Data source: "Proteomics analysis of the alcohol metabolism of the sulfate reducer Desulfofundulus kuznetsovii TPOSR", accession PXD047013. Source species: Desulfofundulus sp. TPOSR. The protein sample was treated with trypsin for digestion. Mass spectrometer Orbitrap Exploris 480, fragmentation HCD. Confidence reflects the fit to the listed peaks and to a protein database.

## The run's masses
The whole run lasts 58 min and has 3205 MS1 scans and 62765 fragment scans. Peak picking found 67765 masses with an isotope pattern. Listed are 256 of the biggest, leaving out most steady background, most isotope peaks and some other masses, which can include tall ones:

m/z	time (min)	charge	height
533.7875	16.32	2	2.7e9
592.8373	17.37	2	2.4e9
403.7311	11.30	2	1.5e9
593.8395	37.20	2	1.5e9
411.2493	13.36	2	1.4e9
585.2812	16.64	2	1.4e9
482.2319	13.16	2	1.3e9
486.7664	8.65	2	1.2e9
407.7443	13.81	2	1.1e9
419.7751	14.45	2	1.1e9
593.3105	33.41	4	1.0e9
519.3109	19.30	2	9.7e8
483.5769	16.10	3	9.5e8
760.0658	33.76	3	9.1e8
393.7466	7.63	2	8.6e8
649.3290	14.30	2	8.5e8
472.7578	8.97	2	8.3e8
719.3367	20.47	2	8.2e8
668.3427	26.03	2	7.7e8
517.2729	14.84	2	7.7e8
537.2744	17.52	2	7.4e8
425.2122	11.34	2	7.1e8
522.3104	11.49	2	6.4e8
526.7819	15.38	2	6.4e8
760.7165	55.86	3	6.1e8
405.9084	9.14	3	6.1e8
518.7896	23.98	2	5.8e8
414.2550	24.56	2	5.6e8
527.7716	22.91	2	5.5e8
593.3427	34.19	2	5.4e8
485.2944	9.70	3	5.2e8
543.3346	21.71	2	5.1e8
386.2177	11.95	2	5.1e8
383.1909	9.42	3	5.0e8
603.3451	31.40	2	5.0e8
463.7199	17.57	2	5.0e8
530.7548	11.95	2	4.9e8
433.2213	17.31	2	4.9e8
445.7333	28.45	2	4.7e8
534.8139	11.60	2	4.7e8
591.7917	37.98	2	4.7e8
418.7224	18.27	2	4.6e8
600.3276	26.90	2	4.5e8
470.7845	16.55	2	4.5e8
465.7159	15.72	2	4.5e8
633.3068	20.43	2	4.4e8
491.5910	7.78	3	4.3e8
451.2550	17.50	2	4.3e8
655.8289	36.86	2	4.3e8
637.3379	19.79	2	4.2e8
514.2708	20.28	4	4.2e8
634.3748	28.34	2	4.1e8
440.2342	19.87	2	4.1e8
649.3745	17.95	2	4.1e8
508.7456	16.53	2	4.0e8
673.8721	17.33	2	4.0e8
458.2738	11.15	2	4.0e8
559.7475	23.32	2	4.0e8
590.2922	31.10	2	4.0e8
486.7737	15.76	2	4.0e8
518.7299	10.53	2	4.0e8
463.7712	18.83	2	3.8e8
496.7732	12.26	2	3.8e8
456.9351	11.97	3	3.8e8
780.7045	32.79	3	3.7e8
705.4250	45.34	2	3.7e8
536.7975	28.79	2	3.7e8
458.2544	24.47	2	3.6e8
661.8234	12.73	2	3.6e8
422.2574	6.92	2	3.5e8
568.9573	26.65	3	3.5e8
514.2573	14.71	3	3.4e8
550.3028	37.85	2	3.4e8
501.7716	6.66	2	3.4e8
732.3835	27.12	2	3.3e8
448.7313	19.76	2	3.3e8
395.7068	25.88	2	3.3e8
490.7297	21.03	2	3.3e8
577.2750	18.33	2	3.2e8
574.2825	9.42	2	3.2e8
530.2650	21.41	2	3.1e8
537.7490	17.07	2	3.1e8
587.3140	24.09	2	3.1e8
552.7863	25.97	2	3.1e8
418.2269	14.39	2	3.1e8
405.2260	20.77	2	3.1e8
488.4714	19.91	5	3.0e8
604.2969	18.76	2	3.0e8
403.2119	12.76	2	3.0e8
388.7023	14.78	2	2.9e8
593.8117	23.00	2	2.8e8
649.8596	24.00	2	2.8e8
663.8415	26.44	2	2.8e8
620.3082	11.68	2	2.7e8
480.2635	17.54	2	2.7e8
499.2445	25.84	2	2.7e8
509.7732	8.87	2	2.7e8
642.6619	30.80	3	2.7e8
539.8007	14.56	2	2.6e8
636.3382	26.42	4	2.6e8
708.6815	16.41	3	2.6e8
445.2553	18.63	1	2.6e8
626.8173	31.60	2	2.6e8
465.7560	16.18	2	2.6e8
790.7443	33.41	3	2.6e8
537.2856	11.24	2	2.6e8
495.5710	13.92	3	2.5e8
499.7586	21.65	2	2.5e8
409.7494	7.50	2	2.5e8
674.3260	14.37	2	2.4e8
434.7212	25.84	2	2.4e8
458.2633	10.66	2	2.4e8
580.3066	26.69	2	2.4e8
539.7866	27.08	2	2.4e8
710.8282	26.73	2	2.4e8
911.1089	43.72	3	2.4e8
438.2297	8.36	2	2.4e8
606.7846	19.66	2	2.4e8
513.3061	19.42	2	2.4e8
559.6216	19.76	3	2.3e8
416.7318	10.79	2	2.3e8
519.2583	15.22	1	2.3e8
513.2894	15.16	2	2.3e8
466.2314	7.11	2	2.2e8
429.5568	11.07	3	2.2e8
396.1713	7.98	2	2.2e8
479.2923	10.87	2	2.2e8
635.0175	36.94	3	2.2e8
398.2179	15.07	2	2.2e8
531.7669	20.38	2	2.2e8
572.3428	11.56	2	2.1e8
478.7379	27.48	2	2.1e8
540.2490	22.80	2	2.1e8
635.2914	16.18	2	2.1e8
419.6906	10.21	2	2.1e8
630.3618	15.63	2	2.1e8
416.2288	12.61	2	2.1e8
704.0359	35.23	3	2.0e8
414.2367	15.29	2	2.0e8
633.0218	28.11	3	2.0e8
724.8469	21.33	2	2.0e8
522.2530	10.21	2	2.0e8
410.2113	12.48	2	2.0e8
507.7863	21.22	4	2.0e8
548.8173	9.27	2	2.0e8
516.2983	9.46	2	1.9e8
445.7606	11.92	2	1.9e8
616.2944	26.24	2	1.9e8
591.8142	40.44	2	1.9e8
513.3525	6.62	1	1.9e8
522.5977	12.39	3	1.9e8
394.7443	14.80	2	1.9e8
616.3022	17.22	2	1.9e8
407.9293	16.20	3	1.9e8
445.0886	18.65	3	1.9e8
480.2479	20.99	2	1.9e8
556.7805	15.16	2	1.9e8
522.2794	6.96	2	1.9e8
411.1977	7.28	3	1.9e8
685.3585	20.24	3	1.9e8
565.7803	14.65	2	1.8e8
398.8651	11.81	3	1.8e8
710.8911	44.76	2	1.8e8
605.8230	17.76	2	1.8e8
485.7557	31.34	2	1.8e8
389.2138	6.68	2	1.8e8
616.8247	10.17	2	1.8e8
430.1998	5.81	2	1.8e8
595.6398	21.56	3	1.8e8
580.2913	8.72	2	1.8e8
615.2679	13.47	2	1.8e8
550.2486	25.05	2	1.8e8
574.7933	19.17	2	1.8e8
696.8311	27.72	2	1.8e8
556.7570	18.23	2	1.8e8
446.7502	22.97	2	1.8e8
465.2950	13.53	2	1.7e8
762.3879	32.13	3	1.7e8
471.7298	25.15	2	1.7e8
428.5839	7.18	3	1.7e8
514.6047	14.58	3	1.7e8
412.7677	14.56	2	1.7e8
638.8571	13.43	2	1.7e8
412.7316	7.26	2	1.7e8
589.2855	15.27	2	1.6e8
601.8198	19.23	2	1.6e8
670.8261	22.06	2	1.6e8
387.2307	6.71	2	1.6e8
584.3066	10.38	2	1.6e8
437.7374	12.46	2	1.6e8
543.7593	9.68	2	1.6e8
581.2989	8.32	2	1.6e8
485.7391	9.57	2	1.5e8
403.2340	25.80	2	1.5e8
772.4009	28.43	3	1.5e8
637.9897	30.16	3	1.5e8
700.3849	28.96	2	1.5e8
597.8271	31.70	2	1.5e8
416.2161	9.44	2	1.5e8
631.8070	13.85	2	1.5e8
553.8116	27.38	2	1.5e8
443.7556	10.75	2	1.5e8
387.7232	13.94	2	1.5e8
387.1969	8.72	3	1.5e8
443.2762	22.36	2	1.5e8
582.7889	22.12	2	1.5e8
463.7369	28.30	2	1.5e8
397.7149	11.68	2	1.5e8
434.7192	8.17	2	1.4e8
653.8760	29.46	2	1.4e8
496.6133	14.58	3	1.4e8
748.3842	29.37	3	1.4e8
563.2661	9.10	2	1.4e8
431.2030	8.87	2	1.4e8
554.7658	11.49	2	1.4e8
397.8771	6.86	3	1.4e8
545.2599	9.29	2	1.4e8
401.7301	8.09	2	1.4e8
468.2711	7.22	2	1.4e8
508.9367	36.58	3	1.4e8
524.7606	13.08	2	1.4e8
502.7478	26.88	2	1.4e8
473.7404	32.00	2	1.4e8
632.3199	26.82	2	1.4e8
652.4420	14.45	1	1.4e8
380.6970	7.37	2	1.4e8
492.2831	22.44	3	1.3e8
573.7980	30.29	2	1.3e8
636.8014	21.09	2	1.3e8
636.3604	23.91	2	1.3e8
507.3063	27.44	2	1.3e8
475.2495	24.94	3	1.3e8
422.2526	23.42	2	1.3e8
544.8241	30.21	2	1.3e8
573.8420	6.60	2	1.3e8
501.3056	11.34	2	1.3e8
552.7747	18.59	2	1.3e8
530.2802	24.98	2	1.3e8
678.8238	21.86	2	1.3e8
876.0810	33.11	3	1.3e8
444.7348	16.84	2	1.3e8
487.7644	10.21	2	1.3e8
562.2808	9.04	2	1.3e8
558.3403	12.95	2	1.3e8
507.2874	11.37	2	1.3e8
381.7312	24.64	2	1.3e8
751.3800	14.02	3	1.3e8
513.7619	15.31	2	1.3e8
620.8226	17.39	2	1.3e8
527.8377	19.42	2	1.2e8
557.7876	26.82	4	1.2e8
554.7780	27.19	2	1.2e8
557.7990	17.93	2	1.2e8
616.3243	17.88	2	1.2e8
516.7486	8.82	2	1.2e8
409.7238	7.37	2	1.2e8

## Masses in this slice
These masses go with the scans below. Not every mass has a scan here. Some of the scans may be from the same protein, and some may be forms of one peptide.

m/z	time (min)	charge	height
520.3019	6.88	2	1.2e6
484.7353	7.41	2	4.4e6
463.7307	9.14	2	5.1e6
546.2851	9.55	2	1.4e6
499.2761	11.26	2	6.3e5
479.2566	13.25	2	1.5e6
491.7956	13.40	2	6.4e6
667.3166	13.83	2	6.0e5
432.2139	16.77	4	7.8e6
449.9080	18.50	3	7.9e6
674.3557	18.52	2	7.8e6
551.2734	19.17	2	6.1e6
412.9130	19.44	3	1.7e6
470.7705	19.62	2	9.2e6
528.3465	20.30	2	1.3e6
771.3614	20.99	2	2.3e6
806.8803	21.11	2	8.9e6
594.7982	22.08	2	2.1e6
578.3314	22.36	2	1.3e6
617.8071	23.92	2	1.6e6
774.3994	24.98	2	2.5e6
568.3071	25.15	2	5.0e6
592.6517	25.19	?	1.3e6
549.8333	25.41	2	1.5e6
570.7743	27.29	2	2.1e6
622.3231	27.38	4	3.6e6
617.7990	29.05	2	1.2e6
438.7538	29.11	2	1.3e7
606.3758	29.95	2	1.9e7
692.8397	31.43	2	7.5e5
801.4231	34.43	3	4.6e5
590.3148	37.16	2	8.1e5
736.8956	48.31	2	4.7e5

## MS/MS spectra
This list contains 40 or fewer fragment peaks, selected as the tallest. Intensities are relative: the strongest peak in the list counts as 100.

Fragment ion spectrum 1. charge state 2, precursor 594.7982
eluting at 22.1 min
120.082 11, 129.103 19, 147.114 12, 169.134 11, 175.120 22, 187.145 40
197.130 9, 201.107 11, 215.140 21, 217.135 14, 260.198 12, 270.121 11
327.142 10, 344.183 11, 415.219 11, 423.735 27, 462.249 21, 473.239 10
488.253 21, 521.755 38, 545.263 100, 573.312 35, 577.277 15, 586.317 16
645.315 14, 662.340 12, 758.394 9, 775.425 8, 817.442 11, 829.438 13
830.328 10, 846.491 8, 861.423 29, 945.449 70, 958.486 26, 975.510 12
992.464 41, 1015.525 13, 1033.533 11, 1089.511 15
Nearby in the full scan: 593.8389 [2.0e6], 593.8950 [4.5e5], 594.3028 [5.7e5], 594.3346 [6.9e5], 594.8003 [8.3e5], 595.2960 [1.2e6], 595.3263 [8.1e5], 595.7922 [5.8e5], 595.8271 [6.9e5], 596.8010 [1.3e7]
Hits:
  VPMEDEVEIK 99%
Source protein: Transcription termination/antitermination protein NusG (nusG, A0A1M6LZQ8, Desulfofundulus thermosubterraneus)
Ions assigned: y1-H2O 129.103 | y1 147.114 | a2 169.134 | b2 197.130 | y2 260.198 | y9 2+ 545.263 | y7 861.423 | y8 992.464 | y9 1089.511

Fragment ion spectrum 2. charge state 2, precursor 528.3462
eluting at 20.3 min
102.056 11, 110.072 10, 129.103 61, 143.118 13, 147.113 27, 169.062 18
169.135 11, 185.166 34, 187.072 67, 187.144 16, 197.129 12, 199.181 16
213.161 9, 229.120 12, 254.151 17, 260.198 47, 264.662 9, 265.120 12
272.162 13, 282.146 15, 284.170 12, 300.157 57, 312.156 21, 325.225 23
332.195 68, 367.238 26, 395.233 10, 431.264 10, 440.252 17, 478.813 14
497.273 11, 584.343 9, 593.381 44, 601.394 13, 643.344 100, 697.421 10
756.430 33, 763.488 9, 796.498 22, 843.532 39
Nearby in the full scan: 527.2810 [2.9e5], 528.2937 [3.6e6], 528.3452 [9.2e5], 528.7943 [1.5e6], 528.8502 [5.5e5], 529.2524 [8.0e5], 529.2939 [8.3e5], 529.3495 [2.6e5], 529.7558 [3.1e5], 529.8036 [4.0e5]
Hits:
  VINKLIDIK 99%
Source protein: Tungsten cofactor oxidoreducase radical SAM maturase (SAMN02745219_02400, A0A1M6IQS3, Desulfofundulus thermosubterraneus)
Ions assigned: y1-H2O 129.103 | y1 147.113 | a2 185.166 | b2 213.161 | y2 260.198 | y8 2+ 478.813 | y5 601.394 | b7 796.498 | y7 843.532

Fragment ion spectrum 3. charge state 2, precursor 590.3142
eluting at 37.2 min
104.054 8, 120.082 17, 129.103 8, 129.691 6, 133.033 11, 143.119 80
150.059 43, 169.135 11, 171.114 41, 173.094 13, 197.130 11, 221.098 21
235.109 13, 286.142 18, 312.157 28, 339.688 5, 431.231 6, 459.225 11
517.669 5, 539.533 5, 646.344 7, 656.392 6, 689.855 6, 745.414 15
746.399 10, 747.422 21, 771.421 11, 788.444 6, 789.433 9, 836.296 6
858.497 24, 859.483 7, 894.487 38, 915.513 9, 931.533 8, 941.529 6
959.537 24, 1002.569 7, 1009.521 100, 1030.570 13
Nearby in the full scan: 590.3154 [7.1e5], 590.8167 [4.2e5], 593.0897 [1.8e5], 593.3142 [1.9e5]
Hits:
  AVDFGRVLTAM 99%
Source protein: 4-hydroxy-tetrahydrodipicolinate synthase (dapA, A0A1M6B6J5, Desulfofundulus thermosubterraneus)
Ions assigned: Imm-M 104.054 | Imm-F 120.082 | a2 143.119 | y1 150.059 | b2 171.114 | int TA 173.094 | y2 221.098 | b3 286.142 | b6 646.344 | b7 745.414 | y7 747.422 | b8 858.497 | y8 894.487 | b9-H2O 941.529 | b9 959.537 | y9 1009.521 | b10 1030.570

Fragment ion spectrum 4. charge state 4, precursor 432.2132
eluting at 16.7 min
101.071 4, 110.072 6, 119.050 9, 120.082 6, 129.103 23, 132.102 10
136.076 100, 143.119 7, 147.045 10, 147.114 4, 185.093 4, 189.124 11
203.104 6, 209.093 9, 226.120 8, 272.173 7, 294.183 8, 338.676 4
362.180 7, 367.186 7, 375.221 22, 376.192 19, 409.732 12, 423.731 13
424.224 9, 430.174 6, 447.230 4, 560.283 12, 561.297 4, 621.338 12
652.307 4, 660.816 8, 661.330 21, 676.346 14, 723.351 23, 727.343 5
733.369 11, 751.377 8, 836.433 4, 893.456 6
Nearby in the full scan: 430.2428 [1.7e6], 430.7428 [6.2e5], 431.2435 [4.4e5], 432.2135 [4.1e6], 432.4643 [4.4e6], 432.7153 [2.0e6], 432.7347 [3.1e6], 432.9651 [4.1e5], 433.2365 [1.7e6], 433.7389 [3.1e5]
Hits:
  YNKPSQDGLYEHFK 99%
Source protein: 4-hydroxy-tetrahydrodipicolinate synthase (dapA, A0A1M6B6J5, Desulfofundulus thermosubterraneus)
Ions assigned: Imm-Q 101.071 | Imm-H 110.072 | Imm-F 120.082 | y1-H2O 129.103 | Imm-Y 136.076 | y1 147.114 | int PS 185.093 | y2 294.183 | y5 2+ 362.180 | int YEH 430.174 | y7 2+ 447.230 | y4 560.283 | y11-NH3 2+ 652.307 | y11 2+ 660.816 | y5 723.351 | y6 836.433 | y7 893.456

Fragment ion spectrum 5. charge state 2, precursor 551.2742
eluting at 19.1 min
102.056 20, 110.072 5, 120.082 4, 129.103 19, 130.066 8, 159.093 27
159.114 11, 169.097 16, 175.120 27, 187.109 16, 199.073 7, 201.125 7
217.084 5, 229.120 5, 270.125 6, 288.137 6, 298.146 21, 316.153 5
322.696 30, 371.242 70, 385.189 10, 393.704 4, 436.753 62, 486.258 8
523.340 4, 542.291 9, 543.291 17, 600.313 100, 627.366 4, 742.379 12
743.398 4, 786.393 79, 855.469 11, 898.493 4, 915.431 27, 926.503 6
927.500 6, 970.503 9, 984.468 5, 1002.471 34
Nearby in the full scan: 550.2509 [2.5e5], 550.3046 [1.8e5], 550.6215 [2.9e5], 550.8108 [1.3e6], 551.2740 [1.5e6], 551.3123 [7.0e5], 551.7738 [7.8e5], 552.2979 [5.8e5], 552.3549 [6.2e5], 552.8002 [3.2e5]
Hits:
  VSEWGGDPVR 99%
Source protein: Molybdopterin molybdenumtransferase (GFC01_00415, A0A6N7ILB3, Desulfofundulus thermobenzoicus)
Ions assigned: Imm-E 102.056 | Imm-W 159.093 | a2 159.114 | b2-H2O 169.097 | y1 175.120 | b2 187.109 | int SE-H2O 199.073 | int SE 217.084 | b3 316.153 | y3 371.242 | y7-NH3 2+ 385.189 | y7 2+ 393.704 | y5 543.291 | y6 600.313 | y7 786.393 | y8 915.431 | y9 1002.471

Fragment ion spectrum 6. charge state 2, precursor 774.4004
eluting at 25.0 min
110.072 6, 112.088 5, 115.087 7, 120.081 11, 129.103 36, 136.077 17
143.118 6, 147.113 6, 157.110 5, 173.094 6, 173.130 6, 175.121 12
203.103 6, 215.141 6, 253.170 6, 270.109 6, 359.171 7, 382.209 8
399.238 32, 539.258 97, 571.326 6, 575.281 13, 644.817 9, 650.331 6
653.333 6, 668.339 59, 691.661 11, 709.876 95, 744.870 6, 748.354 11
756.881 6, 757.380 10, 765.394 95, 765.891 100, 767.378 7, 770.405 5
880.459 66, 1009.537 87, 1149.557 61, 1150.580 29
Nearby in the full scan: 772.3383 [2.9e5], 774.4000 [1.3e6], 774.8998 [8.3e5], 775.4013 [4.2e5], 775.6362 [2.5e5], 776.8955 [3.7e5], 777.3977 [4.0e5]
Hits:
  ELRPGDIIDYNSR 99%
Source protein: Molybdopterin molybdenumtransferase (GFC01_00415, A0A6N7ILB3, Desulfofundulus thermobenzoicus)
Ions assigned: Imm-R-NH3 112.088 | Imm-Y 136.077 | y1-H2O 157.110 | y1 175.121 | a2 215.141 | int PGD 270.109 | y3-NH3 359.171 | b3-NH3 382.209 | b3 399.238 | y4 539.258 | y10 2+ 575.281 | y11-NH3 2+ 644.817 | b6-H2O 650.331 | y11 2+ 653.333 | b6 668.339 | y12 2+ 709.876 | p-H2O 2+ 765.394 | p-NH3 2+ 765.891 | y6 767.378 | y7 880.459 | b9 1009.537 | y10 1149.557

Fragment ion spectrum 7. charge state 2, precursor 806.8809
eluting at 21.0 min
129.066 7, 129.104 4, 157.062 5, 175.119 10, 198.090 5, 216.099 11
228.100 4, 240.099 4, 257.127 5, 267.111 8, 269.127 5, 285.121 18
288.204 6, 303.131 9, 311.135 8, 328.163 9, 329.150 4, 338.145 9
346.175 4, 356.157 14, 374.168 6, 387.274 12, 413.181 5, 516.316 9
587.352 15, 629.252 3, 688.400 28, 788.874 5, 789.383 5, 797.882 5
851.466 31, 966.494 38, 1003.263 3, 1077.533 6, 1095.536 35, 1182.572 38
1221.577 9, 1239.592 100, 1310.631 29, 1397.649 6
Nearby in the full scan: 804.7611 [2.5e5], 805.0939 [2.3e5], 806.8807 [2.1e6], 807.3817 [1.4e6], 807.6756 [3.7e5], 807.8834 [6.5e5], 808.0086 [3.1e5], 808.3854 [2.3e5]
Hits:
  AGSSAGSEDYTAEVIR 99%
Source protein: Molybdopterin molybdenumtransferase (GFC01_00415, A0A6N7ILB3, Desulfofundulus thermobenzoicus)
Ions assigned: b2 129.066 | y1 175.119 | b3-H2O 198.090 | b3 216.099 | b4-H2O 285.121 | y2 288.204 | b4 303.131 | a5 346.175 | b5-H2O 356.157 | b5 374.168 | y3 387.274 | b6-H2O 413.181 | y4 516.316 | y5 587.352 | b8-H2O 629.252 | y6 688.400 | p-H2O 2+ 797.882 | y7 851.466 | y8 966.494 | y9-H2O 1077.533 | y9 1095.536 | y10 1182.572 | y11-H2O 1221.577 | y11 1239.592 | y12 1310.631 | y13 1397.649

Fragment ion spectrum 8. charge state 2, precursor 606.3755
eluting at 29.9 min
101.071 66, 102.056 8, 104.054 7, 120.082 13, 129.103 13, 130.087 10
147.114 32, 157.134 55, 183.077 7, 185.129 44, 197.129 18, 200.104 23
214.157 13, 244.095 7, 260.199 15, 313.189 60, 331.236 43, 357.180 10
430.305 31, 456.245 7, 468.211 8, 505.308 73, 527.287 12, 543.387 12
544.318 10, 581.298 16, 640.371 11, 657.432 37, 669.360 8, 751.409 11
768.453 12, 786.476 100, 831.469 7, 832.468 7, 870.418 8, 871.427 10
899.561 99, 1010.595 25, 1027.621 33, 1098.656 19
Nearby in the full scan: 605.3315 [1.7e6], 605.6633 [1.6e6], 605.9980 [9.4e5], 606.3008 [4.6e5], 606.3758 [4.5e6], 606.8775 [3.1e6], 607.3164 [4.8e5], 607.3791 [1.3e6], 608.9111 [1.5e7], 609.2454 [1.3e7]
Hits:
  LAQIENIVAIK 98%
Source protein: 4-hydroxy-tetrahydrodipicolinate synthase (dapA, A0A1M6B6J5, Desulfofundulus thermosubterraneus)
Ions assigned: Imm-Q 101.071 | Imm-E 102.056 | y1-H2O 129.103 | y1-NH3 130.087 | y1 147.114 | a2 157.134 | b2 185.129 | int AQ 200.104 | int EN 244.095 | y2 260.199 | b3 313.189 | y3 331.236 | int IEN 357.180 | y4 430.305 | int ENIV 456.245 | y9-H2O 2+ 505.308 | y5 543.387 | y6 657.432 | b6 669.360 | y7 786.476 | y8 899.561 | y9-NH3 1010.595 | y9 1027.621 | y10 1098.656

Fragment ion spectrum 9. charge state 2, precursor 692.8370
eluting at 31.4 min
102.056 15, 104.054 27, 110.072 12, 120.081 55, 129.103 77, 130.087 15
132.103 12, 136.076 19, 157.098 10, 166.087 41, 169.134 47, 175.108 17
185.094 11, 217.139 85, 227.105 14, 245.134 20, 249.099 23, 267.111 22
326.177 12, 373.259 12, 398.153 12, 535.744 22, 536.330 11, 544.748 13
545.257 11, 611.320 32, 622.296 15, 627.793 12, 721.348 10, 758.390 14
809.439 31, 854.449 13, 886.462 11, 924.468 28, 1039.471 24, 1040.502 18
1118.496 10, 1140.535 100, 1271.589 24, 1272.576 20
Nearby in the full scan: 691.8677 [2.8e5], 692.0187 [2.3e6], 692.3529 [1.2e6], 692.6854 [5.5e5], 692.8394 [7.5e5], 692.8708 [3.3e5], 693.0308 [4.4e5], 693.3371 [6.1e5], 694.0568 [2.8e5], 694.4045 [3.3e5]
Hits:
  IMTDDSWYVVR 99%
Source protein: Transcription termination/antitermination protein NusG (nusG, A0A1M6LZQ8, Desulfofundulus thermosubterraneus)
Ions assigned: Imm-M 104.054 | Imm-Y 136.076 | a2 217.139 | b2 245.134 | y3 373.259 | y4 536.330 | y10-NH3 2+ 627.793 | y6 809.439 | y7 924.468 | y9 1140.535 | y10 1271.589

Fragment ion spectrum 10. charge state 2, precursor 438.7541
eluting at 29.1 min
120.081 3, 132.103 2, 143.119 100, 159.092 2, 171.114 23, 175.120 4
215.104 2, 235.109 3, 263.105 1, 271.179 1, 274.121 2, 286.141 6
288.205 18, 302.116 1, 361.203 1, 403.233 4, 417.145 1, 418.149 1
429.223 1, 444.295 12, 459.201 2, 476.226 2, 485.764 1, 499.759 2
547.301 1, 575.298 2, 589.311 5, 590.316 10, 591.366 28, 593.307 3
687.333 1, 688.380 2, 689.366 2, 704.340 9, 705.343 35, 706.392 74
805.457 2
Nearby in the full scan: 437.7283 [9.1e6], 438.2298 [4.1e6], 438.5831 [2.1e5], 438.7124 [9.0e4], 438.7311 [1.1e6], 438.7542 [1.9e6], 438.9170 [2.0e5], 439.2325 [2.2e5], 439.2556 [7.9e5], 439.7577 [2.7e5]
Compared with scan 3, the neutral mass is about 303.12 Da lighter. Recurring here: that scan's b2 and b3. Shifted by that mass: scan 3's y7 to 444.295 (y4 here), y8 to 591.366 (y5 here), y9 to 706.392 (y6 here).
Hits:
  AVDFGRVL 95%
Source protein: 4-hydroxy-tetrahydrodipicolinate synthase (dapA, A0A1M6B6J5, Desulfofundulus thermosubterraneus)
Ions assigned: Imm-F 120.081 | y1 132.103 | a2 143.119 | b2 171.114 | int VD 215.104 | int DF-CO 235.109 | int DF 263.105 | b3 286.141 | y7 2+ 403.233 | y4 444.295 | int DFGR 476.226 | y5 591.366 | y6-H2O 688.380 | y6-NH3 689.366 | y6 706.392 | y7 805.457

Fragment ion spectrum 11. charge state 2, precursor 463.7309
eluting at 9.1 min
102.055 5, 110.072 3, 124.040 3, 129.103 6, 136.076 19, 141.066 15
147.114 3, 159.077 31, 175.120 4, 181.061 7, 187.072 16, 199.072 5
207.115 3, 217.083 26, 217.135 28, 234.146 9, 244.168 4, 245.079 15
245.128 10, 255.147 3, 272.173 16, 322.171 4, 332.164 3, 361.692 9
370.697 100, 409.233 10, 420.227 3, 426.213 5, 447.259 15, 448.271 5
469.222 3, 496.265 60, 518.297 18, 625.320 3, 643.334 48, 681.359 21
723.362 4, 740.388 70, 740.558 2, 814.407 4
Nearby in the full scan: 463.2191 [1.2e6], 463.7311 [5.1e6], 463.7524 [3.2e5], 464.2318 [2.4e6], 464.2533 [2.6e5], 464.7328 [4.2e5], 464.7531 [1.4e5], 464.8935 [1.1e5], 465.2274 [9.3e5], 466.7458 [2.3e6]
Hits:
  GEPFSHPR 99%
Source protein: Tungsten cofactor oxidoreducase radical SAM maturase (SAMN02745219_02400, A0A1M6IQS3, Desulfofundulus thermosubterraneus)
Ions assigned: Imm-E 102.055 | Imm-H 110.072 | a2 159.077 | y1 175.120 | b2 187.072 | int PF-CO 217.135 | int PF 245.128 | y2-NH3 255.147 | y2 272.173 | y5 2+ 322.171 | int PFS 332.164 | y6-H2O 2+ 361.692 | y6 2+ 370.697 | y3 409.233 | y7-H2O 2+ 426.213 | int PFSH 469.222 | y4 496.265 | y5-H2O 625.320 | y5 643.334 | y6-NH3 723.362 | y6 740.388

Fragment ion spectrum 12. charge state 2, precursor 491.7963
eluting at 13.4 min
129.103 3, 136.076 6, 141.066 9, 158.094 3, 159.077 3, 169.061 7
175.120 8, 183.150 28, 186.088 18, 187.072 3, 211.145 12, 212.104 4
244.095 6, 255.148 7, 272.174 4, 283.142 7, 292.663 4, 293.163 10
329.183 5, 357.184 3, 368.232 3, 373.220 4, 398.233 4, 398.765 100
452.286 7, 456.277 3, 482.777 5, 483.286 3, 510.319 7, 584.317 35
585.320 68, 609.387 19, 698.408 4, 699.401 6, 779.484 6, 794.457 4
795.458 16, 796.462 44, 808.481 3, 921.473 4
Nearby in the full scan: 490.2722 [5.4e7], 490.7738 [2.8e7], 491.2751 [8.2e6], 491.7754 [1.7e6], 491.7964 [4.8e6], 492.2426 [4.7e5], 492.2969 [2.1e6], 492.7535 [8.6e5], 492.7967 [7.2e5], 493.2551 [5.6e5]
Hits:
  ADGIVRVPR 90%
Source protein: Molybdopterin molybdenumtransferase (GFC01_00415, A0A6N7ILB3, Desulfofundulus thermobenzoicus)
Ions assigned: y1-NH3 158.094 | a2 159.077 | b2-H2O 169.061 | y1 175.120 | b2 187.072 | b3 244.095 | y2-NH3 255.148 | y2 272.174 | a4 329.183 | b4 357.184 | y7 2+ 398.765 | y8 2+ 456.277 | p-NH3 2+ 483.286 | y4-NH3 510.319 | y5-NH3 609.387 | y7-NH3 779.484 | b8 808.481
Probably co-isolated: ANPLPNPTR (2+, m/z 490.27): b2 186.088 | b3 283.142 | y3 373.220 | y5 584.317 | y7 794.457

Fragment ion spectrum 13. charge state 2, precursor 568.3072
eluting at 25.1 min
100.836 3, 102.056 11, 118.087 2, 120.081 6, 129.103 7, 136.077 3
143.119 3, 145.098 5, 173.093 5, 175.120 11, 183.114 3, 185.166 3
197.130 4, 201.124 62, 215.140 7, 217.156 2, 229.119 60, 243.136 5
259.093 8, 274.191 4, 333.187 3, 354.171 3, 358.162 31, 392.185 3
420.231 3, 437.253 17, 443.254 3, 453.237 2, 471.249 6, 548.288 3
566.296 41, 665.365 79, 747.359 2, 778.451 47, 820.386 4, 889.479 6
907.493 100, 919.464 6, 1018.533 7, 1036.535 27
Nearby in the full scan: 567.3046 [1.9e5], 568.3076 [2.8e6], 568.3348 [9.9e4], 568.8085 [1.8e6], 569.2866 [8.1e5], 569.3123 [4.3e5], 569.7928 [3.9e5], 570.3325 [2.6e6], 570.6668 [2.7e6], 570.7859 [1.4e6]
Hits:
  VEEIVEYVR 99%
Source protein: ATP synthase (SAMN02745219_02099, A0A1M6HU19, Desulfofundulus thermosubterraneus)
Ions assigned: Imm-E 102.056 | Imm-Y 136.077 | y1 175.120 | a2 201.124 | int EI-CO 215.140 | b2 229.119 | int EI 243.136 | int EE 259.093 | y2 274.191 | y5 2+ 333.187 | b3 358.162 | int VEY 392.185 | y3 437.253 | a4 443.254 | b4-H2O 453.237 | b4 471.249 | y4-H2O 548.288 | y4 566.296 | y5 665.365 | y6 778.451 | y7-H2O 889.479 | y7 907.493 | y8-H2O 1018.533 | y8 1036.535

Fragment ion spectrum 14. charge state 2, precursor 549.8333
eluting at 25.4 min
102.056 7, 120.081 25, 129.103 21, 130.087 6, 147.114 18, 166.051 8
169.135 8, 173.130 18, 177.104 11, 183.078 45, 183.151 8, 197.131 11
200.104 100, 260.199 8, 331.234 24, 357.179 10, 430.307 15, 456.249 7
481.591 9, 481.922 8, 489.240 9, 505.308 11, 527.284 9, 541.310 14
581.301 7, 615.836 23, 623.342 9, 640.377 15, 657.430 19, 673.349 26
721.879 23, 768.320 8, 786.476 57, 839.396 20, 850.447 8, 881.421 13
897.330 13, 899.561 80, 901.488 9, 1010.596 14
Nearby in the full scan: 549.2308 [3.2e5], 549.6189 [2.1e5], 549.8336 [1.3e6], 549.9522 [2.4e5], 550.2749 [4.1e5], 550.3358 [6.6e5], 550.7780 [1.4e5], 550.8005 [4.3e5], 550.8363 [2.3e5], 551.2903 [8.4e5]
Relative to scan 8, the neutral mass is about 113.08 Da lighter. The peaks in common include scan 8's y1, y2, y3, y4, y6, y7 and y8. Moved by the same mass: that scan's b3 to 200.104 (b2 here).
Hits:
  AQIENIVAIK 90%
  AQIENIVALK 10%
I/L variants: identical fragment masses.
Source protein: 4-hydroxy-tetrahydrodipicolinate synthase (dapA, A0A1M6B6J5, Desulfofundulus thermosubterraneus)
Ions assigned (top candidate): Imm-E 102.056 | y1-H2O 129.103 | y1-NH3 130.087 | y1 147.114 | b2-NH3 183.078 | b2 200.104 | y2 260.199 | y3 331.234 | int IEN 357.179 | y4 430.307 | int ENIV 456.249 | y9-H2O 2+ 505.308 | y6 657.430 | y7 786.476 | y8 899.561 | y9-NH3 1010.596

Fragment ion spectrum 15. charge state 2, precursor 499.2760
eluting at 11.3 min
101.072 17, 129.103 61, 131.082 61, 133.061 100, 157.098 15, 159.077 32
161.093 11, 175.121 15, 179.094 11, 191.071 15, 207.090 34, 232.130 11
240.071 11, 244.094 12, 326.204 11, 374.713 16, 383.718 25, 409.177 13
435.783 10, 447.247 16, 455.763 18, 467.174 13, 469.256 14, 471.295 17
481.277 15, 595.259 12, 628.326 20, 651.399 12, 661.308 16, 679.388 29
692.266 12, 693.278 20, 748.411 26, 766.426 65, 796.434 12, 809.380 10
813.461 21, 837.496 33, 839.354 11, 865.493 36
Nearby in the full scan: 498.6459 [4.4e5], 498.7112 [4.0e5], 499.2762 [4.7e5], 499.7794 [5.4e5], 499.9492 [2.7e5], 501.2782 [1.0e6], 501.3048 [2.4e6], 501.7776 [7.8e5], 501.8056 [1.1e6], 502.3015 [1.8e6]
Hits:
  SPQRPISVN 99%
Source protein: Tungsten cofactor oxidoreducase radical SAM maturase (SAMN02745219_02400, A0A1M6IQS3, Desulfofundulus thermosubterraneus)
Ions assigned: Imm-Q 101.072 | y1 133.061 | a2 157.098 | y2 232.130 | b7-H2O 2+ 374.713 | b7 2+ 383.718 | y8-NH3 2+ 447.247 | y8 2+ 455.763 | b4 469.256 | a6 651.399 | b6 679.388 | b7-H2O 748.411 | b7 766.426 | y7-NH3 796.434 | y7 813.461 | a8 837.496 | b8 865.493

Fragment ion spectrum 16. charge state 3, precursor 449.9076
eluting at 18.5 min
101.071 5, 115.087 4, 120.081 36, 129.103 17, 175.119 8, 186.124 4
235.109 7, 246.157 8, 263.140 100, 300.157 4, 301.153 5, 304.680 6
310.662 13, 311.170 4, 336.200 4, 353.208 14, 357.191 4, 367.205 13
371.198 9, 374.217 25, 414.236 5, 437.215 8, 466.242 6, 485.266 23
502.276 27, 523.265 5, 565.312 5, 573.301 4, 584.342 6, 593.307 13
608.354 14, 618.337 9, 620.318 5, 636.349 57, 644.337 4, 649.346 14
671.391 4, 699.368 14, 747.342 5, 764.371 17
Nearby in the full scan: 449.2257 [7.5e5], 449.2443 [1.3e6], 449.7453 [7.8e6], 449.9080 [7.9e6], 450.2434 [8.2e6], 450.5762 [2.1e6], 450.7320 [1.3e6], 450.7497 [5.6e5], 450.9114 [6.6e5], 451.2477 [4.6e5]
Hits:
  GKDLAVDFQQAR 99%
Source protein: 4-hydroxy-tetrahydrodipicolinate synthase (dapA, A0A1M6B6J5, Desulfofundulus thermosubterraneus)
Ions assigned: Imm-Q 101.071 | Imm-F 120.081 | y1 175.119 | b2 186.124 | y2 246.157 | int DLA 300.157 | b3 301.153 | y3-NH3 357.191 | y3 374.217 | b4 414.236 | y4 502.276 | b6 584.342 | y5 649.346 | b7 699.368 | y6-NH3 747.342 | y6 764.371

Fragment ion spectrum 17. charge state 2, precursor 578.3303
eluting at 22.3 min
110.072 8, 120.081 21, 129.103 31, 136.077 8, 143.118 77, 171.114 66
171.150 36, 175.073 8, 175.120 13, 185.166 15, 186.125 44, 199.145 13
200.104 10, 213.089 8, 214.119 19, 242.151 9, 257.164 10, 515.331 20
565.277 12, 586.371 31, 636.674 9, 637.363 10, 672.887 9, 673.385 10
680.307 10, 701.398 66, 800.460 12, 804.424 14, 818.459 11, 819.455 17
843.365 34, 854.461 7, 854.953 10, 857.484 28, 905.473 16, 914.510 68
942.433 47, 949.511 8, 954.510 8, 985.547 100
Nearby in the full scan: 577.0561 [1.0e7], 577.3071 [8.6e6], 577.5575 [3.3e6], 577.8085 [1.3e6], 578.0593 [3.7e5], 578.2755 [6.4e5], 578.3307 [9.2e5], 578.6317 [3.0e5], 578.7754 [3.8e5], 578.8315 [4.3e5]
Hits:
  AVAGGVDAGLGIR 99%
Source protein: Molybdopterin molybdenumtransferase (GFC01_00415, A0A6N7ILB3, Desulfofundulus thermobenzoicus)
Ions assigned: a2 143.118 | b2 171.114 | y1 175.120 | int GGV 214.119 | b3 242.151 | y5 515.331 | y6 586.371 | y7 701.398 | y8 800.460 | y9 857.484 | y10 914.510 | y11 985.547

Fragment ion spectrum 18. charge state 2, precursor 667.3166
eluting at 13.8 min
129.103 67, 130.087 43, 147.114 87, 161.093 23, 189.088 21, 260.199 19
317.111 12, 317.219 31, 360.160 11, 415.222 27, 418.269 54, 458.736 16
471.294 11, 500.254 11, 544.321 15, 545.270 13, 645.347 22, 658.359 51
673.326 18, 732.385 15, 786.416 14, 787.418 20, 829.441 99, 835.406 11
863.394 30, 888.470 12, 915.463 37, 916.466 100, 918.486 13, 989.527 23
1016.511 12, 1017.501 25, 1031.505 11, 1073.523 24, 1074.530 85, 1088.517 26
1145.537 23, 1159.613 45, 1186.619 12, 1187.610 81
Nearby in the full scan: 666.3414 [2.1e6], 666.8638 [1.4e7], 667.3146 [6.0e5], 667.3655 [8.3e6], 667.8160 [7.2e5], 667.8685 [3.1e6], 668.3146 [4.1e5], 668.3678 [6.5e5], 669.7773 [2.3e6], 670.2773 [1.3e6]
Hits:
  TSGGDSPGMNAAIR 99%
Source protein: ATP-dependent 6-phosphofructokinase (pfkA, A0A1M6K6Q3, Desulfofundulus thermosubterraneus)
Ions assigned: a2 161.093 | b2 189.088 | int SGGD 317.111 | y8 2+ 415.222 | y9 2+ 458.736 | y5 544.321 | y7 732.385 | y8 829.441 | y9 916.466 | y10 1031.505 | y11 1088.517 | y12 1145.537

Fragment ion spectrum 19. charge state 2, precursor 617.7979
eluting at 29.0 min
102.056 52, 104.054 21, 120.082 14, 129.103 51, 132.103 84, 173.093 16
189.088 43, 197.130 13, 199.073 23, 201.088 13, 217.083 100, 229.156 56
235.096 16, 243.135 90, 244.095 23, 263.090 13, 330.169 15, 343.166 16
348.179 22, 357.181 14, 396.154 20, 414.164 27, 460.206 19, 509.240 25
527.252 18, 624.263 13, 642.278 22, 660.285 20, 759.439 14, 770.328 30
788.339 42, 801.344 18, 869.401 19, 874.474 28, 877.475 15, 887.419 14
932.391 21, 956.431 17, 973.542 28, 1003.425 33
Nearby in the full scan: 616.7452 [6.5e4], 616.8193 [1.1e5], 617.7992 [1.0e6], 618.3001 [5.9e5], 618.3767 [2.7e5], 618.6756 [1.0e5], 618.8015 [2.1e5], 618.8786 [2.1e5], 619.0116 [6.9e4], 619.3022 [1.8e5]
Hits:
  EASGSLDQVSEL 90%
Source protein: 4-hydroxy-tetrahydrodipicolinate synthase (dapA, A0A1M6B6J5, Desulfofundulus thermosubterraneus)
Ions assigned: a1 102.056 | y1 132.103 | a2 173.093 | int SE-CO 189.088 | int SE-H2O 199.073 | b2 201.088 | int SE 217.083 | y2-H2O 243.135 | int DQ 244.095 | y3-H2O 330.169 | y3 348.179 | int LDQ 357.181 | b5-H2O 414.164 | b6-H2O 527.252 | b7-H2O 642.278 | b7 660.285 | b8-H2O 770.328 | b8 788.339 | b9-H2O 869.401 | b9 887.419 | b10-H2O 956.431

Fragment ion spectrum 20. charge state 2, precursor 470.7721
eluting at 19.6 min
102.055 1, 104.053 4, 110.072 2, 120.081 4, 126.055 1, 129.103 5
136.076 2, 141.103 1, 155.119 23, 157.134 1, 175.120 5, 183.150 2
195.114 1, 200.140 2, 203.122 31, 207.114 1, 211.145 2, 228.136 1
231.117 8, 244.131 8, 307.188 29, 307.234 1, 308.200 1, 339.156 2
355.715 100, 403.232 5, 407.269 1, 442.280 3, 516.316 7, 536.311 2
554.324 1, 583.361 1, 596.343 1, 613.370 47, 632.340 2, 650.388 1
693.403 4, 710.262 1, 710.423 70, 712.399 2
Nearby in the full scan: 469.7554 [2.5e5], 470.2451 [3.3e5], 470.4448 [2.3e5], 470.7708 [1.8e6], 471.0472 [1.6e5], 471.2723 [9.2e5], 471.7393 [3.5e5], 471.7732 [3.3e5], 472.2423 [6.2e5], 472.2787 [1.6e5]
Hits:
  VMPPIVER 99%
Source protein: a variant or close relative of Cysteine desulfurase IscS (iscS, A0A1M6IDC8, Desulfofundulus thermosubterraneus)
Ions assigned: Imm-E 102.055 | Imm-M 104.053 | y1 175.120 | int PI-CO 183.150 | int PP 195.114 | a2 203.122 | int PI 211.145 | b2 231.117 | y5 2+ 307.188 | int PPI 308.200 | y6 2+ 355.715 | y3 403.232 | int PPIV 407.269 | y4 516.316 | int PPIVE 536.311 | y5-NH3 596.343 | y5 613.370 | y6-NH3 693.403 | y6 710.423

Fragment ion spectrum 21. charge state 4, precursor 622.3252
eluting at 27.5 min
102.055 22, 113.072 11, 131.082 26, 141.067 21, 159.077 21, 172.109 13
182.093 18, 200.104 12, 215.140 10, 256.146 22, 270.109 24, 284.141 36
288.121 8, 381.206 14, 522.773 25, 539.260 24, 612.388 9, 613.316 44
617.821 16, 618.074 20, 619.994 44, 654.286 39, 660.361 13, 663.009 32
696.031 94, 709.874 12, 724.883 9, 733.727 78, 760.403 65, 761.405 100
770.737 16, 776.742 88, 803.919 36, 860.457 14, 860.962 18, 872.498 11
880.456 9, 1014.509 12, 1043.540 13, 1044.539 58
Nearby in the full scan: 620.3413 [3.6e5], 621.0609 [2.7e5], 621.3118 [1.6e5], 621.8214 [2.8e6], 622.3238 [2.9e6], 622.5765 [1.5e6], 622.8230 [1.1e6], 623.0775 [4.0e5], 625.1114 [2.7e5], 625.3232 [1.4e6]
Against scan 6, the neutral mass is about 938.49 Da heavier. Shared peaks include scan 6's y4, y7 and y12 2+.
Hits:
  GTELVEPGRELRPGDIIDYNSR 90%
Source protein: Molybdopterin molybdenumtransferase (GFC01_00415, A0A6N7ILB3, Desulfofundulus thermobenzoicus)
Ions assigned: Imm-E 102.055 | a2 131.082 | b2-H2O 141.067 | b2 159.077 | b3-H2O 270.109 | b3 288.121 | y4 539.260 | p-H2O 4+ 617.821 | p-NH3 4+ 618.074 | y16 3+ 619.994 | y5 654.286 | b12-H2O 2+ 660.361 | y17 3+ 663.009 | y18 3+ 696.031 | y12 2+ 709.874 | y19 3+ 733.727 | y20 3+ 776.742 | b15 2+ 803.919 | b16 2+ 860.457 | b16 2+ isotope 860.962 | y7 880.456 | y18 2+ 1043.540

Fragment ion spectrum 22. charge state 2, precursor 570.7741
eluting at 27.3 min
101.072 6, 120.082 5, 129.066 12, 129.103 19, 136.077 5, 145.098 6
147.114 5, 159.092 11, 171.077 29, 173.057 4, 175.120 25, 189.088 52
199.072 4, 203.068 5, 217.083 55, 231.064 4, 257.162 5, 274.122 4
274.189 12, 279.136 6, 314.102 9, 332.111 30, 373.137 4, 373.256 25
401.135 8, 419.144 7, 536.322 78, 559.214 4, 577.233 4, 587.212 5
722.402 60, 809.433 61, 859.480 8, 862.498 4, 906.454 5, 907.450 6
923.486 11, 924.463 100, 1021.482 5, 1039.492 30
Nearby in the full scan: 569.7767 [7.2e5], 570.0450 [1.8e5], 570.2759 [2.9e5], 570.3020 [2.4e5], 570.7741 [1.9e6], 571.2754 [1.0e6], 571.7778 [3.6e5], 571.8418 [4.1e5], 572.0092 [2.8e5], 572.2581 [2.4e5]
Against scan 9, the neutral mass is about 244.13 Da lighter. The peaks in common include that scan's y3, y4, y6 and y7.
Hits:
  TDDSWYVVR 99%
Source protein: Transcription termination/antitermination protein NusG (nusG, A0A1M6LZQ8, Desulfofundulus thermosubterraneus)
Ions assigned: Imm-Y 136.077 | Imm-W 159.092 | y1 175.120 | a2 189.088 | b2-H2O 199.072 | int DS 203.068 | b2 217.083 | int DD 231.064 | y2-NH3 257.162 | int SW 274.122 | y2 274.189 | b3-H2O 314.102 | b3 332.111 | y3 373.256 | b4-H2O 401.135 | b4 419.144 | y4 536.322 | b5-H2O 587.212 | y5 722.402 | y6 809.433 | y7-H2O 906.454 | y7 924.463 | y8-H2O 1021.482 | y8 1039.492

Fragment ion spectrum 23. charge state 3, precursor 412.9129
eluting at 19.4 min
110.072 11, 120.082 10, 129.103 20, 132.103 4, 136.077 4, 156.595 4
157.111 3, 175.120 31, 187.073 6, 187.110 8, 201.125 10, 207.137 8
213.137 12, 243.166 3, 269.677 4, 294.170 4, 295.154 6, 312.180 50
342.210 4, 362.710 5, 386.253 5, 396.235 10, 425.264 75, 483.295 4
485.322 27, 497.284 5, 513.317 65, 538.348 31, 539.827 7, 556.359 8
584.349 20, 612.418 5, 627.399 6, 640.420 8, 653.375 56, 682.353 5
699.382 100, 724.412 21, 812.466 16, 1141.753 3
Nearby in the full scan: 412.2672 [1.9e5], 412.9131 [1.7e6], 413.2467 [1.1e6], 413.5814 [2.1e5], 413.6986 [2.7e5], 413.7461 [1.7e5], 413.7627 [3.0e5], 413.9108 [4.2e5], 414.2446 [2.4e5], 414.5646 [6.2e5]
Hits:
  RLGSVADIIHR 99%
Source protein: ATP-dependent 6-phosphofructokinase (pfkA, A0A1M6K6Q3, Desulfofundulus thermosubterraneus)
Ions assigned: Imm-H 110.072 | y2 2+ 156.595 | y1-H2O 157.111 | y1 175.120 | int AD 187.073 | int SV 187.110 | y3 2+ 213.137 | y4 2+ 269.677 | y2-H2O 294.170 | y2-NH3 295.154 | y2 312.180 | y6 2+ 362.710 | b4-H2O 396.235 | y3 425.264 | a5 485.322 | b5 513.317 | y4 538.348 | a6 556.359 | b6 584.349 | y5 653.375 | b7-NH3 682.353 | b7 699.382 | y6 724.412 | b8 812.466

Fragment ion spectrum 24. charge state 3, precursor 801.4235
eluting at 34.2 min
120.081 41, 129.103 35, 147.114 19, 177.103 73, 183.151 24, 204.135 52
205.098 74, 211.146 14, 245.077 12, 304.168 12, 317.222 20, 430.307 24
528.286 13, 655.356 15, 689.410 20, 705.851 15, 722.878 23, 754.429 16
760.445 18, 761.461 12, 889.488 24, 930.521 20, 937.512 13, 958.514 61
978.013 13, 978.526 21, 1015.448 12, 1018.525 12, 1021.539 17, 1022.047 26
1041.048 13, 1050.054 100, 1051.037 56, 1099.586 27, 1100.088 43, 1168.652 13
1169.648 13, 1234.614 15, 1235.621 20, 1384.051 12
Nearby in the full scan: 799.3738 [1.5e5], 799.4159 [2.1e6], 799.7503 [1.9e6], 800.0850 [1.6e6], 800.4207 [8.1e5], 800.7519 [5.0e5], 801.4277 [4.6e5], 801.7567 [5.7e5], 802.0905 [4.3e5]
Hits:
  GFVGSGSRPIPLTDEEAMQIIGK 99%
Source protein: Transcription termination/antitermination protein NusG (nusG, A0A1M6LZQ8, Desulfofundulus thermosubterraneus)
Ions assigned: Imm-F 120.081 | y1-H2O 129.103 | y1 147.114 | a2 177.103 | int PI-CO 183.151 | y2 204.135 | b2 205.098 | int PI 211.146 | int DE 245.077 | b3 304.168 | y3 317.222 | y4 430.307 | b11 2+ 528.286 | y6 689.410 | y13 2+ 722.878 | y7 760.445 | y8 889.488 | a10 930.521 | b10 958.514 | y18 2+ 978.013 | y9 1018.525 | y19 2+ 1021.539 | y19 2+ isotope 1022.047 | y20-H2O 2+ 1041.048 | y20 2+ 1050.054 | y21 2+ 1099.586 | b21 2+ 1100.088 | b12 1168.652 | b12 isotope 1169.648 | y11 1234.614 | y11 isotope 1235.621

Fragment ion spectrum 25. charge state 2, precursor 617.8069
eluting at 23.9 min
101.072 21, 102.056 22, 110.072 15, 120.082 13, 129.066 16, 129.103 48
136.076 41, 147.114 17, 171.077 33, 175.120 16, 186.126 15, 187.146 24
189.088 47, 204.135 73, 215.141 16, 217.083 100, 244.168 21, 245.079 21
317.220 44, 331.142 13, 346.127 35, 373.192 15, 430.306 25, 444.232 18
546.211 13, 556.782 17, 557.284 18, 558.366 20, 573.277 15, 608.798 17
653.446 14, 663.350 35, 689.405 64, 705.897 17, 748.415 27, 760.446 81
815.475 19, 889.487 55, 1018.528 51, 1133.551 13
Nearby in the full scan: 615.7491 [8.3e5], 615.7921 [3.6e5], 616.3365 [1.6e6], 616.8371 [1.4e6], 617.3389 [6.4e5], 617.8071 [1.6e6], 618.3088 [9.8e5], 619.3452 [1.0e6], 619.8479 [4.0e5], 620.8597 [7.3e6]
Relative to scan 24, this peptide measures about 1167.65 Da lighter. Shared peaks include that scan's y1, y2, y3, y4, y6, y7, y8 and y9.
Hits:
  TDEEAMQIIGK 99%
Source protein: Transcription termination/antitermination protein NusG (nusG, A0A1M6LZQ8, Desulfofundulus thermosubterraneus)
Ions assigned: Imm-Q 101.072 | Imm-E 102.056 | y1-H2O 129.103 | y1 147.114 | y2-H2O 186.126 | a2 189.088 | y2 204.135 | b2 217.083 | int DE 245.079 | y3 317.220 | b3 346.127 | int MQI 373.192 | y4 430.306 | int AMQI 444.232 | b5 546.211 | y5 558.366 | p-H2O 2+ 608.798 | y6 689.405 | y7 760.446 | y8 889.487 | y9 1018.528 | y10 1133.551

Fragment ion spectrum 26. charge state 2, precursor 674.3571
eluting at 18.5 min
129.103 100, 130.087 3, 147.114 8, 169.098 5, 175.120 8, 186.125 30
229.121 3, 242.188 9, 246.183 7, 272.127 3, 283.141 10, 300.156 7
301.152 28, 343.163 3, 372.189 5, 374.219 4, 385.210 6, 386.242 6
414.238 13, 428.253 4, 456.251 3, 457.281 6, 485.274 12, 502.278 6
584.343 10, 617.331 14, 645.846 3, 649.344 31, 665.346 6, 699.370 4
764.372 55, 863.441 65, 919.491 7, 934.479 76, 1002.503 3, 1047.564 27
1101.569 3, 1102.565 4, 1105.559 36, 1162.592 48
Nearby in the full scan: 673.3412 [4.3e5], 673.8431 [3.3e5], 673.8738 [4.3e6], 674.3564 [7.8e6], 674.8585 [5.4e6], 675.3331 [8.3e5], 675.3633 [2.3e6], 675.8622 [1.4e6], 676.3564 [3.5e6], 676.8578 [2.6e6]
Same neutral mass as scan 16, in a different charge state and at about the same time. Shared peaks include that scan's b4, b6, b7, y1, y3, y4, y5 and y6.
Hits:
  GKDLAVDFQQAR 99%
Source protein: 4-hydroxy-tetrahydrodipicolinate synthase (dapA, A0A1M6B6J5, Desulfofundulus thermosubterraneus)
Ions assigned: b2-NH3 169.098 | y1 175.120 | b2 186.125 | int DL 229.121 | b3-H2O 283.141 | int DLA 300.156 | b3 301.152 | y3 374.219 | a4 386.242 | b4 414.238 | int KDLA 428.253 | a5 457.281 | b5 485.274 | y4 502.278 | b6 584.343 | y11 2+ 645.846 | y5 649.344 | p-H2O 2+ 665.346 | b7 699.370 | y6 764.372 | y7 863.441 | y8 934.479 | y9 1047.564 | b10 1102.565 | y10 1162.592

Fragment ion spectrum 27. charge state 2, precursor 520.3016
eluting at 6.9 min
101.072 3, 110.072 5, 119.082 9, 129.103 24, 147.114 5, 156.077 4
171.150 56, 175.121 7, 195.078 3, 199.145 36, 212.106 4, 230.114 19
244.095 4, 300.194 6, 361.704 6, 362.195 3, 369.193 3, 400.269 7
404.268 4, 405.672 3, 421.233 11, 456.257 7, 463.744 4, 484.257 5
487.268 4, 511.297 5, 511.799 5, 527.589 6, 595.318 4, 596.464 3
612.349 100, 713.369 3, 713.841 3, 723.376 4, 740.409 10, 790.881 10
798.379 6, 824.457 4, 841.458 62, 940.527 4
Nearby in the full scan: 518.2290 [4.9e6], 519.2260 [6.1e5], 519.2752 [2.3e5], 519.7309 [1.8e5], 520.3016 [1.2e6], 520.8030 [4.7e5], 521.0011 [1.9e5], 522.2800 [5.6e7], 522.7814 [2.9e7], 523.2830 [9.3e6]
Hits:
  VVTQPDRPK 99%
Source protein: Methionyl-tRNA formyltransferase (fmt, A0A1M6BPJ3, Desulfofundulus thermosubterraneus)
Ions assigned: Imm-Q 101.072 | y1-H2O 129.103 | y1 147.114 | a2 171.150 | b2 199.145 | int TQ-H2O 212.106 | int TQ 230.114 | b3 300.194 | y6-H2O 2+ 361.704 | y6-NH3 2+ 362.195 | int PDR 369.193 | y3 400.269 | y7 2+ 421.233 | p-H2O 2+ 511.297 | p-H2O 2+ isotope 511.799 | y5-NH3 595.318 | y5 612.349 | y6 740.409 | y7 841.458 | y8 940.527

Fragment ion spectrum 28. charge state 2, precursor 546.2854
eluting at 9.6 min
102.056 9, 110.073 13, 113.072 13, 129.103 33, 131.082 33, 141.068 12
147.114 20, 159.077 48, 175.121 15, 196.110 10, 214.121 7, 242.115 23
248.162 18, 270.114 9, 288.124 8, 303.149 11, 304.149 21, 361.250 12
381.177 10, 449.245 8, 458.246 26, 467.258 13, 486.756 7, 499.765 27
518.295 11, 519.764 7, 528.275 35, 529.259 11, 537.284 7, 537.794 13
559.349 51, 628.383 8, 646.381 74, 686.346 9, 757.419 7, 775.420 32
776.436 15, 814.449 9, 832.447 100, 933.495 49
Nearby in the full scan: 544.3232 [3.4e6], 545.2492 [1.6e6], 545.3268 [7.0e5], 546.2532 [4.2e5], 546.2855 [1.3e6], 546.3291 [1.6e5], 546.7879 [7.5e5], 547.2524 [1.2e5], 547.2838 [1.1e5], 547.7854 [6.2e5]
Hits:
  GTTGESPTLTK 99%
Source protein: 4-hydroxy-tetrahydrodipicolinate synthase (dapA, A0A1M6B6J5, Desulfofundulus thermosubterraneus)
Ions assigned: Imm-E 102.056 | y1-H2O 129.103 | a2 131.082 | b2-H2O 141.068 | y1 147.114 | b2 159.077 | b3-H2O 242.115 | y2 248.162 | y3 361.250 | y9-H2O 2+ 458.246 | p-H2O 2+ 537.284 | y5 559.349 | y6 646.381 | y7-H2O 757.419 | y7 775.420 | y8 832.447 | y9 933.495

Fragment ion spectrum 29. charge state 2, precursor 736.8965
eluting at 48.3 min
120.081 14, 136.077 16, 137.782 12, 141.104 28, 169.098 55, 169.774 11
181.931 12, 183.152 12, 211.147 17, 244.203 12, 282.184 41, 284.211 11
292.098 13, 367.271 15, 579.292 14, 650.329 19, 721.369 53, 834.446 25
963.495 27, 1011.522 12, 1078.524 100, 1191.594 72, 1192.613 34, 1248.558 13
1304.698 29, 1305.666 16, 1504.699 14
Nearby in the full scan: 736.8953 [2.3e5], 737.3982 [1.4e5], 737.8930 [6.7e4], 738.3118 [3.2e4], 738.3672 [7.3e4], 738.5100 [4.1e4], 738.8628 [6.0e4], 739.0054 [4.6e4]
Hits:
  APIIDELAAEFAGR 99%
Source protein: Thioredoxin (SAMN02745219_02270, A0A1M6ICE5, Desulfofundulus thermosubterraneus)
Ions assigned: Imm-F 120.081 | a2 141.104 | b2 169.098 | int PI-CO 183.152 | int PI 211.147 | b3 282.184 | y5 579.292 | y6 650.329 | y7 721.369 | y8 834.446 | y9 963.495 | y10 1078.524 | y11 1191.594 | y12 1304.698

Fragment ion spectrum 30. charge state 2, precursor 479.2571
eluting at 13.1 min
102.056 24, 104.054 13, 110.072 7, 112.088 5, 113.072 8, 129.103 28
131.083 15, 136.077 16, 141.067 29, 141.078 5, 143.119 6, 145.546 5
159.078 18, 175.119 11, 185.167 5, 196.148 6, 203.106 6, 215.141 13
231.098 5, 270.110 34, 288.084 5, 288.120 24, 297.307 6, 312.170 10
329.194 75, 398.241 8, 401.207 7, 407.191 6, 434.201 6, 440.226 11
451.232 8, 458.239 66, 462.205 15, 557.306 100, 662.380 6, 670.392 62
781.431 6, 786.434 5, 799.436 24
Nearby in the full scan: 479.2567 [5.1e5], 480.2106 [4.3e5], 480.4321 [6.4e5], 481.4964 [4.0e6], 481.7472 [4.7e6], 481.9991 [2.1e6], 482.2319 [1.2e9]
Hits:
  GTELVEPGR 99%
Source protein: Molybdopterin molybdenumtransferase (GFC01_00415, A0A6N7ILB3, Desulfofundulus thermobenzoicus)
Ions assigned: Imm-E 102.056 | Imm-R-NH3 112.088 | a2 131.083 | b2-H2O 141.067 | b2 159.078 | y1 175.119 | int TE 231.098 | b3-H2O 270.110 | b3 288.120 | y3-NH3 312.170 | y3 329.194 | b4 401.207 | y4-H2O 440.226 | y4 458.239 | y5 557.306 | y6 670.392 | y7-H2O 781.431 | y7 799.436

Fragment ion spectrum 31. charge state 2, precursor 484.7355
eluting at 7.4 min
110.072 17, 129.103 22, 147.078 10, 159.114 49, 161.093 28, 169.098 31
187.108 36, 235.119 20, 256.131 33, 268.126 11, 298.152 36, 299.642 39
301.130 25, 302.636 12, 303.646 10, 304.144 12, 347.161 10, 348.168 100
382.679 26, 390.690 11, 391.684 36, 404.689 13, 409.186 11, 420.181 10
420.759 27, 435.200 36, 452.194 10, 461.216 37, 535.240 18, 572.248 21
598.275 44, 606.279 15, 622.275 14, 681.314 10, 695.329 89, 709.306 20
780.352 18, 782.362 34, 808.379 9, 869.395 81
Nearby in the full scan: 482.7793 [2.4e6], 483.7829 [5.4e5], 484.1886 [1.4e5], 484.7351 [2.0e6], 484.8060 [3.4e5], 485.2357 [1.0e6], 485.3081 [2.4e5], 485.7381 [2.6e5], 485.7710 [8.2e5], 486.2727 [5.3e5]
Hits:
  VSSPHYHAA 99%
Source protein: Molybdopterin molybdenumtransferase (GFC01_00415, A0A6N7ILB3, Desulfofundulus thermobenzoicus)
Ions assigned: Imm-H 110.072 | a2 159.114 | y2 161.093 | b2-H2O 169.098 | b2 187.108 | int PH 235.119 | b3-H2O 256.131 | y3 298.152 | y5 2+ 299.642 | int HY 301.130 | y6 2+ 348.168 | y7-H2O 2+ 382.679 | y7 2+ 391.684 | b7 2+ 404.689 | int SSPH 409.186 | y8 2+ 435.200 | y4 461.216 | int PHYH 535.240 | y5 598.275 | int PHYHA 606.279 | y6 695.329 | y7 782.362 | b7 808.379 | y8 869.395

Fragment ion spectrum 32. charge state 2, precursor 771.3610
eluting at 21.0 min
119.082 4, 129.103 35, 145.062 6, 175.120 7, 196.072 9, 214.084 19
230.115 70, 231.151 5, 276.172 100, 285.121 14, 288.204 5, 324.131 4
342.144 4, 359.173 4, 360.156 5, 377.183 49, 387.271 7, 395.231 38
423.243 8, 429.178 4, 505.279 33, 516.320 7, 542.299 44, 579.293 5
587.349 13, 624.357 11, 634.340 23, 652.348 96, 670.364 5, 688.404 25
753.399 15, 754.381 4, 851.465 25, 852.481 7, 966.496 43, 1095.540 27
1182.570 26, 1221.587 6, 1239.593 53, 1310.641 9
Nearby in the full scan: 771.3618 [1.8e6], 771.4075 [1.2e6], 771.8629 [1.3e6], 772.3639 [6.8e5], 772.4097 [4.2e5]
Relative to scan 7, this peptide measures about 71.04 Da lighter. The peaks in common include that scan's y5, y6, y7, y8, y9, y10, y11 and y12. Shifted by that mass: scan 7's b3 to 145.062 (b2 here).
Hits:
  GSSAGSEDYTAEVIR 99%
Source protein: Molybdopterin molybdenumtransferase (GFC01_00415, A0A6N7ILB3, Desulfofundulus thermobenzoicus)
Ions assigned: b2 145.062 | y1 175.120 | b3-H2O 214.084 | b4-H2O 285.121 | y2 288.204 | b5-H2O 342.144 | b5 360.156 | y3 387.271 | b6-H2O 429.178 | y4 516.320 | y5 587.349 | y6 688.404 | y7 851.465 | y8 966.496 | y9 1095.540 | y10 1182.570 | y11-H2O 1221.587 | y11 1239.593 | y12 1310.641

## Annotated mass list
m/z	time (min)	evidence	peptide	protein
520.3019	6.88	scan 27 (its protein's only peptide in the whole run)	VVTQPDRPK	fmt (rests on one peptide)
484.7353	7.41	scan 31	VSSPHYHAA	Molybdopterin molybdenumtransferase (A0A6N7ILB3)
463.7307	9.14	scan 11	GEPFSHPR	Tungsten cofactor oxidoreducase radical SAM maturase (A0A1M6IQS3)
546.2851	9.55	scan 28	GTTGESPTLTK	dapA
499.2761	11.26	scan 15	SPQRPISVN	Tungsten cofactor oxidoreducase radical SAM maturase (A0A1M6IQS3)
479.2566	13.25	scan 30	GTELVEPGR	Molybdopterin molybdenumtransferase (A0A6N7ILB3)
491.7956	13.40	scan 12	ADGIVRVPR	Molybdopterin molybdenumtransferase (A0A6N7ILB3)
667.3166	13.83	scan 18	TSGGDSPGMNAAIR	pfkA
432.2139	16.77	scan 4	YNKPSQDGLYEHFK	dapA
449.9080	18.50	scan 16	GKDLAVDFQQAR	dapA
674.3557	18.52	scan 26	GKDLAVDFQQAR	dapA
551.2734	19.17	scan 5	VSEWGGDPVR	Molybdopterin molybdenumtransferase (A0A6N7ILB3)
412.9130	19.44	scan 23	RLGSVADIIHR	pfkA
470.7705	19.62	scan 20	VMPPIVER	a variant or close relative of iscS
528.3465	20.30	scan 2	VINKLIDIK	Tungsten cofactor oxidoreducase radical SAM maturase (A0A1M6IQS3)
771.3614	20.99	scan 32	GSSAGSEDYTAEVIR	Molybdopterin molybdenumtransferase (A0A6N7ILB3)
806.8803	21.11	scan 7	AGSSAGSEDYTAEVIR	Molybdopterin molybdenumtransferase (A0A6N7ILB3)
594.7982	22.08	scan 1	VPMEDEVEIK	nusG
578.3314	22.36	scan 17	AVAGGVDAGLGIR	Molybdopterin molybdenumtransferase (A0A6N7ILB3)
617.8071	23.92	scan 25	TDEEAMQIIGK	nusG
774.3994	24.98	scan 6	ELRPGDIIDYNSR	Molybdopterin molybdenumtransferase (A0A6N7ILB3)
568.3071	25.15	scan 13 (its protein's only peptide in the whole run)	VEEIVEYVR	ATP synthase (A0A1M6HU19) (rests on one peptide)
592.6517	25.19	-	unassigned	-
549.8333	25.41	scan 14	AQIENIVAIK	dapA
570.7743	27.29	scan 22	TDDSWYVVR	nusG
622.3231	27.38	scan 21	GTELVEPGRELRPGDIIDYNSR	Molybdopterin molybdenumtransferase (A0A6N7ILB3)
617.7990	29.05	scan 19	EASGSLDQVSEL	dapA
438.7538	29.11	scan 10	AVDFGRVL	dapA
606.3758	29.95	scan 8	LAQIENIVAIK	dapA
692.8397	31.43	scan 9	IMTDDSWYVVR	nusG
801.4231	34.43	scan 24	GFVGSGSRPIPLTDEEAMQIIGK	nusG
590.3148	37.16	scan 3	AVDFGRVLTAM	dapA
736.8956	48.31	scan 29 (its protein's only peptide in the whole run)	APIIDELAAEFAGR	Thioredoxin (A0A1M6ICE5) (rests on one peptide)

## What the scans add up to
- Scans 1, 9, 22, 24 and 25: 5 peptides of Transcription termination/antitermination protein NusG (nusG, A0A1M6LZQ8, Desulfofundulus thermosubterraneus). These scans cover residues 44-53, 74-84 and 91-113 of its 178 residues.
- Scans 2, 11 and 15: 3 peptides of Tungsten cofactor oxidoreducase radical SAM maturase (SAMN02745219_02400, A0A1M6IQS3, Desulfofundulus thermosubterraneus). These scans cover residues 2-10, 119-126 and 154-162 of its 404 residues.
- Scans 3, 4, 8, 10, 14, 16, 19, 26 and 28: 8 peptides of 4-hydroxy-tetrahydrodipicolinate synthase (dapA, A0A1M6B6J5, Desulfofundulus thermosubterraneus). These scans cover residues 2-12, 17-28, 46-56, 110-123 and 154-176 of its 294 residues.
- Scans 5, 6, 7, 12, 17, 21, 30, 31 and 32: 9 peptides of Molybdopterin molybdenumtransferase (GFC01_00415, A0A6N7ILB3, Desulfofundulus thermobenzoicus). These scans cover residues 62-70, 191-212, 218-227, 256-271, 382-390 and 568-580 of its 647 residues.
- Scans 18 and 23: 2 peptides of ATP-dependent 6-phosphofructokinase (pfkA, A0A1M6K6Q3, Desulfofundulus thermosubterraneus). These scans cover residues 8-21 and 53-63 of its 320 residues.